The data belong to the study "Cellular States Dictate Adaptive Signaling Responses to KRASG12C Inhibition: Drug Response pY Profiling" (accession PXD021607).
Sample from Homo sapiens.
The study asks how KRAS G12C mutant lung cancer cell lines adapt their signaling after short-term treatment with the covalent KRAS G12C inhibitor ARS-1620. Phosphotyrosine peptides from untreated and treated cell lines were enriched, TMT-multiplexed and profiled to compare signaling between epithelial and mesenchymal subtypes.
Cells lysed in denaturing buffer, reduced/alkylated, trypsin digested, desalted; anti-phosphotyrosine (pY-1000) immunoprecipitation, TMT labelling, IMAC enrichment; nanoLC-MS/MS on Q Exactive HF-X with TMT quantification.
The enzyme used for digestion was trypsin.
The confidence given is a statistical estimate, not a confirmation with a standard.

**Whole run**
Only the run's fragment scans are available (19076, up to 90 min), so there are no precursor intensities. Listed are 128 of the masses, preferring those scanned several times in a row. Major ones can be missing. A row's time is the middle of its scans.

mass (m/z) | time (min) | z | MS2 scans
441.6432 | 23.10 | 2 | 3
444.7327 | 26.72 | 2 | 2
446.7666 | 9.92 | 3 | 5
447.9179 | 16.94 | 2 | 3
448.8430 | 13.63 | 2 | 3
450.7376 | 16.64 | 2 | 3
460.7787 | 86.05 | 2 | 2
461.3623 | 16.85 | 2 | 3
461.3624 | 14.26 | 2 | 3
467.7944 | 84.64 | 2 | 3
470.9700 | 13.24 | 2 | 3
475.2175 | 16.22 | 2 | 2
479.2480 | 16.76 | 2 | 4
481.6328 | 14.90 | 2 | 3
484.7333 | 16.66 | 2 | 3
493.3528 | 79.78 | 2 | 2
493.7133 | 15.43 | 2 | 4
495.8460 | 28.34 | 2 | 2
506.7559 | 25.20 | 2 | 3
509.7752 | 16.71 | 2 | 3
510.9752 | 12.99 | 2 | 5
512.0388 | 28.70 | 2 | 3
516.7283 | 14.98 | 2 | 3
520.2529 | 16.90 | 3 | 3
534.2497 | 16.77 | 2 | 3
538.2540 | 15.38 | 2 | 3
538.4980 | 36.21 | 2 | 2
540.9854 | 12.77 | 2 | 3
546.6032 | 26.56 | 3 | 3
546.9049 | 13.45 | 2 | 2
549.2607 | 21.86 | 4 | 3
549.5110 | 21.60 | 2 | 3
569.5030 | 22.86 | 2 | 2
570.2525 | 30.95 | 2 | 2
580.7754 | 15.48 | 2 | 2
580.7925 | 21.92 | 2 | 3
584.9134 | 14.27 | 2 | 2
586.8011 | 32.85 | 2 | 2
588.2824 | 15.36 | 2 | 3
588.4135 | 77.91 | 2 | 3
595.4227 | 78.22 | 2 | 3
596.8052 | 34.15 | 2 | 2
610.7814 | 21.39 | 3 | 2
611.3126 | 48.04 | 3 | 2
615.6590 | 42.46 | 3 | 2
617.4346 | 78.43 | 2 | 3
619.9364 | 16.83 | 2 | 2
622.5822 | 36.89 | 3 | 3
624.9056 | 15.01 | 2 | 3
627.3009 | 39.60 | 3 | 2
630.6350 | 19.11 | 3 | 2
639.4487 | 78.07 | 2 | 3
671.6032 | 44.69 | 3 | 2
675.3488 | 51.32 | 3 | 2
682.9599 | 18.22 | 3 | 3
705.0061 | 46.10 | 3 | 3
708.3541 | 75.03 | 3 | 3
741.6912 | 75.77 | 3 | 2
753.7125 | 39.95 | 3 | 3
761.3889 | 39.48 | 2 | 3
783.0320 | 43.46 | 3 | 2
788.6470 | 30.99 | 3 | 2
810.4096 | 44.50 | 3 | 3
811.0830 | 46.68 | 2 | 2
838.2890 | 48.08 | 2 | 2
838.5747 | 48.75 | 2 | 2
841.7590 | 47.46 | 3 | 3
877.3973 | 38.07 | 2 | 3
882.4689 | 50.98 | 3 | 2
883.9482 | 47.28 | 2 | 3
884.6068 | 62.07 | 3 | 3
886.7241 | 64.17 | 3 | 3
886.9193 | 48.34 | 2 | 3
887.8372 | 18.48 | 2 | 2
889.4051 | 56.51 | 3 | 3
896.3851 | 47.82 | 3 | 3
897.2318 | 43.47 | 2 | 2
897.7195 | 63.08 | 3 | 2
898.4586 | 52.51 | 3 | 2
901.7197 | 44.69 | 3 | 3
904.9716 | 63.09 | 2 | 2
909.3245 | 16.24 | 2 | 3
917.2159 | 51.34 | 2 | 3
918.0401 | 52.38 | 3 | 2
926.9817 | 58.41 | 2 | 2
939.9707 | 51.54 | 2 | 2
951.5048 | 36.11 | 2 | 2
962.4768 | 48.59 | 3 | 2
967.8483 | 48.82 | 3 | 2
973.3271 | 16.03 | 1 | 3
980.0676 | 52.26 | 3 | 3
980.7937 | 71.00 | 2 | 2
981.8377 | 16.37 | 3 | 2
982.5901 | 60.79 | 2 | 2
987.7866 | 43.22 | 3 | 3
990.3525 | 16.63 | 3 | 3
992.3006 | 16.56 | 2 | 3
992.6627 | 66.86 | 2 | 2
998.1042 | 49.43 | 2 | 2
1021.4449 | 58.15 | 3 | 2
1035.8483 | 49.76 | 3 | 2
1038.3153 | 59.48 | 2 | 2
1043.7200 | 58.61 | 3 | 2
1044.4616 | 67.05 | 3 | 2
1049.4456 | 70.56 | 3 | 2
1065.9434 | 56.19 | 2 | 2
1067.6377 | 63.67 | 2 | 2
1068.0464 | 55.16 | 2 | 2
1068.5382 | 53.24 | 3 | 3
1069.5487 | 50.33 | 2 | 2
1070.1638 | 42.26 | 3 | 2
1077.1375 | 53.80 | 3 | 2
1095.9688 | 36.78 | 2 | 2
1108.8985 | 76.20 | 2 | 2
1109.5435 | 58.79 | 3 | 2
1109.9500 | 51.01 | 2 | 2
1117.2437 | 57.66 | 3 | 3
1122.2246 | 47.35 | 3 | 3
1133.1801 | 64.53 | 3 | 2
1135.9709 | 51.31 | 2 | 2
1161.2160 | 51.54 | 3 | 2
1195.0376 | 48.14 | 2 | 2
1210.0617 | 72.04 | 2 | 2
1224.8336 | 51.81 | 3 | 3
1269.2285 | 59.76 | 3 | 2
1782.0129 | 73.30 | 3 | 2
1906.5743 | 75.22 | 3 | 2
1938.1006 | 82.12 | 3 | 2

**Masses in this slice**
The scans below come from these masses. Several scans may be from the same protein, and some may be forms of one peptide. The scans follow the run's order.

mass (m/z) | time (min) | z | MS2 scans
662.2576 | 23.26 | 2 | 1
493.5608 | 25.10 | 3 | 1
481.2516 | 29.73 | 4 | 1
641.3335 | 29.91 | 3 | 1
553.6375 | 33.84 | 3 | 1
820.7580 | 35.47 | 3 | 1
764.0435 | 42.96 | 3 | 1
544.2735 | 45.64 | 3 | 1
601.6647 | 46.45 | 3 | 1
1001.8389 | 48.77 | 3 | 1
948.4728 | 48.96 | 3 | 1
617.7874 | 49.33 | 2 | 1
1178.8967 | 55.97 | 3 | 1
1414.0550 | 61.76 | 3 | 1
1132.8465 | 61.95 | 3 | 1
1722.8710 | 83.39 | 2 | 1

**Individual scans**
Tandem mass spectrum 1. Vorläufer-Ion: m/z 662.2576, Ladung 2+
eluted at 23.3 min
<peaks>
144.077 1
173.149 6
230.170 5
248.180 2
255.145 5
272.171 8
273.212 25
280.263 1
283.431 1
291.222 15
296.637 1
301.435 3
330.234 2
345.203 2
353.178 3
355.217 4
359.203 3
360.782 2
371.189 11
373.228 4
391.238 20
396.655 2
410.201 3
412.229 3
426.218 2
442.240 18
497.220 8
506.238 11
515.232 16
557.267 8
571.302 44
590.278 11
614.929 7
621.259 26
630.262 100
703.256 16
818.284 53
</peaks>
Fragment annotation: y2 at 272.171, y3 at 359.203, y4 at 506.238, y5 at 621.259, b1 at 345.203, b3 at 703.256, b4 at 818.284, y2-NH3 at 255.145, y4-CH4SO at 442.240, y5-CH4SO at 557.267, precursor-CH4SO++ at 630.262, cleaved tag at 230.170
Putative IDs:
- [TMT6plex]-DY[Phospho]DDM[Oxidation]SPR, strong
Protein: Heterogeneous nuclear ribonucleoprotein K (HNRNPK, P61978)

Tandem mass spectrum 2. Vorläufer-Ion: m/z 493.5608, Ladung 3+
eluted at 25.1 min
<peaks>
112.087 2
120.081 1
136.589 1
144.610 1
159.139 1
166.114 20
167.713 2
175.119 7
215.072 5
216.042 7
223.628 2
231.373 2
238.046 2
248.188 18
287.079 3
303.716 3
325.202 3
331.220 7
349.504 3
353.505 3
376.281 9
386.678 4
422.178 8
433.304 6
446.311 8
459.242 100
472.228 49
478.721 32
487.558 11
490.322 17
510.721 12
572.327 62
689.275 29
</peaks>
Fragment annotation: y1 at 175.119, y2 at 331.220, y2++ at 166.114, y3++ at 223.628, y4 at 689.275, y7++ at 510.721, b3 at 459.242, b4 at 572.327, y7-CH4SO++ at 478.721, precursor-CH4SO+++ at 472.228, precursor-H2O+++ at 487.558, immonium R-NH3 at 112.087, immonium Y(ph) at 216.042
Putative IDs:
- [TMT6plex]-GGDLM[Oxidation]AY[Phospho]DRR, very strong
Protein: Heterogeneous nuclear ribonucleoprotein K (HNRNPK, P61978)

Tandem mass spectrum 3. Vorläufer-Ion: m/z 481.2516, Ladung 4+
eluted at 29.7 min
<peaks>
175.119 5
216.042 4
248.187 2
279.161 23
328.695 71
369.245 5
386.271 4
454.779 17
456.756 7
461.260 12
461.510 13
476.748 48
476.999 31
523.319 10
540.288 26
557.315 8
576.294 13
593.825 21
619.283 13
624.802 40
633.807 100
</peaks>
Fragment annotation: y1 at 175.119, y4 at 557.315, y4++ at 279.161, y5++ at 328.695, b1 at 386.271, b7++ at 454.779, b8++ at 576.294, b9++ at 633.807, b3-NH3 at 523.319, b9-H2O++ at 624.802, precursor-H3PO4++++ at 456.756, precursor-H2O++++ at 476.748, precursor-NH3++++ at 476.999, immonium Y(ph) at 216.042
Putative IDs:
- [TMT6plex]-RPGPGTLY[Phospho]DVPRER, strong
Protein: Breast cancer anti-estrogen resistance protein 1 (BCAR1, P56945)

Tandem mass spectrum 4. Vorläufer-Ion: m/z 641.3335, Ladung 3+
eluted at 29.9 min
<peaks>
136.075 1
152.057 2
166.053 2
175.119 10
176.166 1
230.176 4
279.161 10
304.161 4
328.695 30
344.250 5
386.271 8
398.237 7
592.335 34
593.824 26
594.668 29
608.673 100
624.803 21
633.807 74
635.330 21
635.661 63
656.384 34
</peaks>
The same neutral mass as scan 3, in a different charge state and at about the same time. Shared peaks include scan 3's b1, b9++, y1, y4++ and y5++.
Fragment annotation: y1 at 175.119, y2 at 304.161, y4++ at 279.161, y5 at 656.384, y5++ at 328.695, b1 at 386.271, b6++ at 398.237, b9++ at 633.807, b9-H2O++ at 624.803, precursor-H3PO4+++ at 608.673, precursor-H2O+++ at 635.330, precursor-NH3+++ at 635.661, immonium Y at 136.075
Putative IDs:
- [TMT6plex]-RPGPGTLY[Phospho]DVPRER, strong
Protein: Breast cancer anti-estrogen resistance protein 1 (BCAR1, P56945)

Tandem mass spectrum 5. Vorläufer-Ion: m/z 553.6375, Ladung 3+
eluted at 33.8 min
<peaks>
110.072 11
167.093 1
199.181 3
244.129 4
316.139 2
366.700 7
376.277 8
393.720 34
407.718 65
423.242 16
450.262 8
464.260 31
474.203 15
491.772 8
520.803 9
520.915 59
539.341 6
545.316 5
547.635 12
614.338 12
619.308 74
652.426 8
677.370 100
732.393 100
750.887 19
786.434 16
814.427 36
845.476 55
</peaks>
Fragment annotation: y1 at 376.277, y2 at 619.308, y3 at 732.393, y3++ at 366.700, y4 at 845.476, y4++ at 423.242, y5++ at 491.772, b5 at 677.370, b6 at 814.427, b6++ at 407.718, b7++ at 464.260, b8++ at 520.803, a6 at 786.434, precursor-H2O+++ at 547.635, immonium H at 110.072
Putative IDs:
- [TMT6plex]-STTTGHLIY[Phospho]K[TMT6plex], very strong
Protein: Elongation factor 1-alpha 1 (EEF1A1, P68104) (or a close relative)

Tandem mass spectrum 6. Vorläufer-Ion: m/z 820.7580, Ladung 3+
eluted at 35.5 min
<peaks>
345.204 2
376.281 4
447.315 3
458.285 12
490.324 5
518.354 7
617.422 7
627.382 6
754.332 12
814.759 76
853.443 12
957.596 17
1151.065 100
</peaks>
Fragment annotation: y1 at 376.281, y2 at 447.315, y3 at 518.354, y4 at 617.422, y8 at 957.596, b2 at 458.285, precursor-H2O+++ at 814.759
Putative IDs:
- [TMT6plex]-LDT[Phospho]ASSN[Deamidated]GYQRPGSVVAAK[TMT6plex], moderate
Protein: Rho GTPase-activating protein 42 (ARHGAP42, A6NI28), if the peptide is right

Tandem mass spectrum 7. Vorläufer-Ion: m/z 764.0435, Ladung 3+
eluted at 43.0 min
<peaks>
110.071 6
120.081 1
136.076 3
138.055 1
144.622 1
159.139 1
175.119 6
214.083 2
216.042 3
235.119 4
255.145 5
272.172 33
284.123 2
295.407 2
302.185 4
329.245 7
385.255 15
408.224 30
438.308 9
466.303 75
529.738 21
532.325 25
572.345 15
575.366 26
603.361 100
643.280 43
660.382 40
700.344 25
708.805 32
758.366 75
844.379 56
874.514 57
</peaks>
Fragment annotation: y1 at 175.119, y2 at 272.172, y3 at 385.255, y4 at 532.325, y5 at 660.382, y7 at 874.514, b1 at 329.245, b2 at 466.303, b3 at 603.361, b3++ at 302.185, b5++ at 408.224, b6++ at 529.738, y2-NH3 at 255.145, a2 at 438.308, a3 at 575.366, int. HP at 235.119, immonium H at 110.071, immonium F at 120.081, immonium Y at 136.076, immonium Y(ph) at 216.042
Putative IDs:
- [TMT6plex]-VHHPDY[Phospho]NNELTQFLPR with an M+1 precursor, strong
Protein: PDZ domain-containing protein 11 (PDZD11, Q5EBL8)

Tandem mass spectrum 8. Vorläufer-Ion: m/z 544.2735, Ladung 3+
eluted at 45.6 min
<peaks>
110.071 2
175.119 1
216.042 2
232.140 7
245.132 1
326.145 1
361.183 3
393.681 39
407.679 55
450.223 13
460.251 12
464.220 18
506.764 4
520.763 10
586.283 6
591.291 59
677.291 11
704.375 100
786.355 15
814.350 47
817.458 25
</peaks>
Fragment annotation: y1 at 175.119, y2 at 232.140, y3 at 361.183, y4 at 460.251, y5 at 591.291, y6 at 704.375, y7 at 817.458, b3 at 677.291, b4 at 814.350, b4++ at 407.679, b5++ at 464.220, b6++ at 520.763, b7++ at 586.283, a4 at 786.355, int. IM at 245.132, immonium H at 110.071, immonium Y(ph) at 216.042
Putative IDs:
- [TMT6plex]-FGY[Phospho]HIIMVEGR, very strong
Protein: Peptidyl-prolyl cis-trans isomerase NIMA-interacting 4 (PIN4, Q9Y237)

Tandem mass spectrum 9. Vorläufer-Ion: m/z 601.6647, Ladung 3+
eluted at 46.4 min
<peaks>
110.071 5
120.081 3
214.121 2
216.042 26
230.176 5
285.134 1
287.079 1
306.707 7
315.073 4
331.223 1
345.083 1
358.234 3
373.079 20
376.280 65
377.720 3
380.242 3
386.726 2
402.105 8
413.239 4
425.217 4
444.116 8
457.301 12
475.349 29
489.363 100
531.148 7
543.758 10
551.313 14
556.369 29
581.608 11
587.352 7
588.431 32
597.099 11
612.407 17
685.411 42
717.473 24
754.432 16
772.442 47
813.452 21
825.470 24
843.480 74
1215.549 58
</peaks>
Fragment annotation: y1 at 376.280, y2 at 489.363, y3 at 588.431, y4 at 717.473, b1 at 358.234, b2 at 457.301, b3 at 556.369, b4 at 685.411, b5 at 772.442, b6 at 843.480, b8 at 1215.549, b5-H2O at 754.432, b6-H2O at 825.470, int. AY[Phospho]-CO at 287.079, int. AY[Phospho] at 315.073, int. Y[Phospho]E at 373.079, int. SAY[Phospho] at 402.105, int. AY[Phospho]E at 444.116, int. ESAY[Phospho] at 531.148, immonium Y(ph) at 216.042
Putative IDs:
- [TMT6plex]-QVVESAY[Phospho]EVIK[TMT6plex], very strong
Protein: L-lactate dehydrogenase A chain (LDHA, P00338)

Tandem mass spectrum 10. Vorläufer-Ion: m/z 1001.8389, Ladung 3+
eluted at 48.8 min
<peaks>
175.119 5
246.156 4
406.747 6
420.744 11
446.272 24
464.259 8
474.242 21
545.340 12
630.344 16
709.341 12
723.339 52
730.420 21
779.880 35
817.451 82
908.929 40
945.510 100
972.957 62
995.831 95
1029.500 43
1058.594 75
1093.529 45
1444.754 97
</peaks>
Fragment annotation: y1 at 175.119, y2 at 246.156, y4 at 446.272, y5 at 545.340, y7 at 730.420, y8 at 817.451, y9 at 945.510, y10 at 1058.594, y14 at 1444.754, b2 at 474.242, b3 at 630.344, b5++ at 420.744, b6++ at 464.259, b9++ at 723.339, b10++ at 779.880, b13++ at 908.929, b14++ at 972.957, b15++ at 1029.500, b16++ at 1093.529, precursor-NH3+++ at 995.831
Putative IDs:
- [TMT6plex]-EDRPISFY[Phospho]QLGSNQLQSNAVSLAR with an M+1 precursor, very strong
Protein: Arf-GAP with SH3 domain, ANK repeat and PH domain-containing protein 2 (ASAP2, O43150)

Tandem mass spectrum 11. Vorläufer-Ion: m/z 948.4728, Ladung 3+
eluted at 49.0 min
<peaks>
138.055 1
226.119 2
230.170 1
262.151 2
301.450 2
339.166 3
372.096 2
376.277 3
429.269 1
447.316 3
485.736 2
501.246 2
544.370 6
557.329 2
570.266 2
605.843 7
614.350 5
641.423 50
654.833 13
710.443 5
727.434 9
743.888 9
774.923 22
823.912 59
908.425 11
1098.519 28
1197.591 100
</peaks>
Fragment annotation: y1 at 376.277, y2 at 447.316, y3 at 544.370, y4 at 641.423, y9++ at 654.833, y13++ at 823.912, b2 at 429.269, b3 at 557.329, b4 at 614.350, b5 at 727.434, b7 at 1098.519, b8 at 1197.591, y5-H3PO4 at 710.443, y9-H3PO4++ at 605.843, y13-H3PO4++ at 774.923, int. PQ at 226.119, int. PGPS at 339.166, int. Y[Phospho]Q at 372.096, int. PQFQ at 501.246, cleaved tag at 230.170
Putative IDs:
- [TMT6plex]-AQQGLY[Phospho]QVPGPSPQFQS[Phospho]PPAK[TMT6plex], very strong
Protein: Breast cancer anti-estrogen resistance protein 1 (BCAR1, P56945)

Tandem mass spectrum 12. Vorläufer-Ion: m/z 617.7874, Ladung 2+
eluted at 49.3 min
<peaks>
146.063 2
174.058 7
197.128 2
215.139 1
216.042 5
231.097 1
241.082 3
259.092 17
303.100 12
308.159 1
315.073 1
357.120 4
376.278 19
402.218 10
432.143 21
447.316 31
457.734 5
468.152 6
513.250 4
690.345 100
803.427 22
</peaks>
Fragment annotation: y1 at 376.278, y2 at 447.316, y3 at 690.345, y4 at 803.427, y4++ at 402.218, b1 at 174.058, b2 at 303.100, b3 at 432.143, y5-H2O++ at 457.734, a1 at 146.063, int. EE-CO at 231.097, int. EE-H2O at 241.082, int. EE at 259.092, int. Y[Phospho]A at 315.073, int. IY[Phospho] at 357.120, immonium Y(ph) at 216.042
Putative IDs:
- [Acetyl]-MEEIY[Phospho]AK[TMT6plex], very strong
Protein: Nucleoporin Nup43 (NUP43, Q8NFH3)

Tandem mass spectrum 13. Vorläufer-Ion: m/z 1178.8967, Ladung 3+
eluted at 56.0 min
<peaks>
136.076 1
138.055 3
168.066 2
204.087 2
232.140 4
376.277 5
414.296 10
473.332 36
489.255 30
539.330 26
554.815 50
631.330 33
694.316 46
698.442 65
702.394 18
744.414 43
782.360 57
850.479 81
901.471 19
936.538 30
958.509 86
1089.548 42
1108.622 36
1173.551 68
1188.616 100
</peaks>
Fragment annotation: y2 at 232.140, y5 at 539.330, y6 at 782.360, y18++ at 1173.551, b3 at 489.255, b5 at 631.330, b6 at 744.414, b8 at 958.509, b9 at 1089.548, b10 at 1188.616, b13++ at 850.479, immonium Y at 136.076
Putative IDs:
- [TMT6plex]-SGDAAIVDMVPGK[TMT6plex]PMC[Carbamidomethyl]VESFSDY[Phospho]PPLGR with an M+1 precursor, weak
- [TMT6plex]-SGDAAIVDMVPGK[TMT6plex]PMC[Carbamidomethyl]VESFS[Phospho]DYPPLGR with an M+1 precursor, very weak
- [TMT6plex]-SGDAAIVDMVPGK[TMT6plex]PMC[Carbamidomethyl]VES[Phospho]FSDYPPLGR with an M+1 precursor, very weak
Protein: Elongation factor 1-alpha 1 (EEF1A1, P68104) (or a close relative)

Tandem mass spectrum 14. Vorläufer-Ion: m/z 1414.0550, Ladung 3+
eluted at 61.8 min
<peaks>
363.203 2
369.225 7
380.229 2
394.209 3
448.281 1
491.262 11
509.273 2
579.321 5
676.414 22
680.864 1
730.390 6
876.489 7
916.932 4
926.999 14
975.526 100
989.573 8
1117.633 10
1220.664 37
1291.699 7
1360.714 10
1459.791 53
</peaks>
Fragment annotation: y3 at 369.225, y6 at 676.414, y12 at 1220.664, y13 at 1291.699, y15 at 1459.791, y19++ at 926.999, y20++ at 975.526, b3 at 579.321, b6 at 876.489, b7 at 989.573, b8 at 1117.633, b10 at 1360.714, int. PPPA at 363.203, int. PPAQ at 394.209, int. PPPAQ at 491.262
Putative IDs:
- [TMT6plex]-AFMPSILQNETY[Phospho]GALLSGSPPPAQPAAPSTTSAPPLPPR with an M+1 precursor, very weak
- [TMT6plex]-AFMPSILQNETYGALLSGS[Phospho]PPPAQPAAPSTTSAPPLPPR with an M+1 precursor, very weak
- [TMT6plex]-AFMPSILQNET[Phospho]YGALLSGSPPPAQPAAPSTTSAPPLPPR with an M+1 precursor, very weak
- [TMT6plex]-AFMPSILQNETYGALLS[Phospho]GSPPPAQPAAPSTTSAPPLPPR with an M+1 precursor, very weak
Protein: Arf-GAP with SH3 domain, ANK repeat and PH domain-containing protein 2 (ASAP2, O43150)

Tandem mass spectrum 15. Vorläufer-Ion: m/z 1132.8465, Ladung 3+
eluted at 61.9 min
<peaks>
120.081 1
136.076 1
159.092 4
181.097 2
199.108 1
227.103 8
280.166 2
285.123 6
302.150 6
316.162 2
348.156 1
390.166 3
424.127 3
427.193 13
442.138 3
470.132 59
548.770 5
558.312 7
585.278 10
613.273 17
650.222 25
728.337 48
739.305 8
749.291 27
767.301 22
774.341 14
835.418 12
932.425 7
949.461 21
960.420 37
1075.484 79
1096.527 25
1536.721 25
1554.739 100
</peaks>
Fragment annotation: y2 at 302.150, y7 at 728.337, y10 at 1075.484, b3 at 558.312, b5 at 835.418, b6 at 949.461, b7 at 1096.527, b12 at 1554.739, y6-H2O at 613.273, y9-H2O at 960.420, b6-NH3 at 932.425, b12-H2O at 1536.721, int. PT-H2O at 181.097, int. PT at 199.108, int. PE at 227.103, int. PSY at 348.156, int. Y[Phospho]PT-H2O at 424.127, int. PGSGQ at 427.193, int. Y[Phospho]PT at 442.138, int. PEY[Phospho] at 470.132, int. PEY[Phospho]PTV at 767.301, immonium F at 120.081, immonium Y at 136.076, immonium W at 159.092
Putative IDs:
- [TMT6plex]-EAQYNNFSGNSLPEY[Phospho]PTVPSYPGSGQWP with an M+1 precursor, moderate
- [TMT6plex]-EAQYNNFSGNSLPEYPT[Phospho]VPSYPGSGQWP with an M+1 precursor, very weak
Protein: Secretory carrier-associated membrane protein 4 (SCAMP4, Q969E2), if the peptide is right

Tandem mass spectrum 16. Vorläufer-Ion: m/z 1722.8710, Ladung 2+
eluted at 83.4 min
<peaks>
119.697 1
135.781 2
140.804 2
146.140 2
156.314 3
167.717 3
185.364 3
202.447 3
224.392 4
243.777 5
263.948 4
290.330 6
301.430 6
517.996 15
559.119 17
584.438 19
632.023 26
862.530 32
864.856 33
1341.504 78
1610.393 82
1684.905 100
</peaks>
Fragment annotation: none
Putative IDs: not identified

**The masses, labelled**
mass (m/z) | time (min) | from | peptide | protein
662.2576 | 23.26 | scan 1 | [TMT6plex]-DY[Phospho]DDM[Oxidation]SPR | HNRNPK
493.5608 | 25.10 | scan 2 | [TMT6plex]-GGDLM[Oxidation]AY[Phospho]DRR | HNRNPK
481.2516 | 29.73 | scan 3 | [TMT6plex]-RPGPGTLY[Phospho]DVPRER | BCAR1
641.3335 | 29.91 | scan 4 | [TMT6plex]-RPGPGTLY[Phospho]DVPRER | BCAR1
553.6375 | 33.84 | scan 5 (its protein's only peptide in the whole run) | [TMT6plex]-STTTGHLIY[Phospho]K[TMT6plex] | EEF1A1 (or a close relative) (rests on one peptide)
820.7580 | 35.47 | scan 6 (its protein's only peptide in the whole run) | [TMT6plex]-LDT[Phospho]ASSN[Deamidated]GYQRPGSVVAAK[TMT6plex] (uncertain) | ARHGAP42, if the peptide is right (rests on one peptide)
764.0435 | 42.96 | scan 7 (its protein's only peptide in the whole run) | [TMT6plex]-VHHPDY[Phospho]NNELTQFLPR with an M+1 precursor | PDZD11 (rests on one peptide)
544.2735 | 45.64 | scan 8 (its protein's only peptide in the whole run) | [TMT6plex]-FGY[Phospho]HIIMVEGR | PIN4 (rests on one peptide)
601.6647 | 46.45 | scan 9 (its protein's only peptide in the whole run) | [TMT6plex]-QVVESAY[Phospho]EVIK[TMT6plex] | LDHA (rests on one peptide)
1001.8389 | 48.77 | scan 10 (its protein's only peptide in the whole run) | [TMT6plex]-EDRPISFY[Phospho]QLGSNQLQSNAVSLAR with an M+1 precursor | ASAP2 (rests on one peptide)
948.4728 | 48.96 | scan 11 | [TMT6plex]-AQQGLY[Phospho]QVPGPSPQFQS[Phospho]PPAK[TMT6plex] | BCAR1
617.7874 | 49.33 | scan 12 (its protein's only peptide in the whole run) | [Acetyl]-MEEIY[Phospho]AK[TMT6plex] | NUP43 (rests on one peptide)
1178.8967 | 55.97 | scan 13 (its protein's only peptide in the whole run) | [TMT6plex]-SGDAAIVDMVPGK[TMT6plex]PMC[Carbamidomethyl]VESFSDY[Phospho]PPLGR with an M+1 precursor (site uncertain) | EEF1A1 (or a close relative) (rests on one peptide)
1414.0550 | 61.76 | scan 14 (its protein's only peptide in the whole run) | [TMT6plex]-AFMPSILQNETY[Phospho]GALLSGSPPPAQPAAPSTTSAPPLPPR with an M+1 precursor (site uncertain) | ASAP2 (rests on one peptide)
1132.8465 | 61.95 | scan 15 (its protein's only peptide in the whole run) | [TMT6plex]-EAQYNNFSGNSLPEY[Phospho]PTVPSYPGSGQWP with an M+1 precursor (uncertain) | SCAMP4, if the peptide is right (rests on one peptide)
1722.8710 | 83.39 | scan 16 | unknown | -

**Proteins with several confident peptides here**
- Scans 1 and 2: 2 peptides of Heterogeneous nuclear ribonucleoprotein K (HNRNPK, P61978). These scans cover residues 279-286 and 317-326 of its 463 residues.
- Scans 3, 4 and 11: 2 peptides of Breast cancer anti-estrogen resistance protein 1 (BCAR1, P56945). These scans cover residues 123-143 and 380-393 of its 870 residues.
- Scans 5 and 13: 2 peptides of Elongation factor 1-alpha 1 (EEF1A1, P68104). These scans cover residues 21-30 and 396-423 of its 462 residues. Each could also come from a close relative.
- Scans 10 and 14: 2 peptides of Arf-GAP with SH3 domain, ANK repeat and PH domain-containing protein 2 (ASAP2, O43150). These scans cover residues 717-740 and 752-790 of its 1006 residues.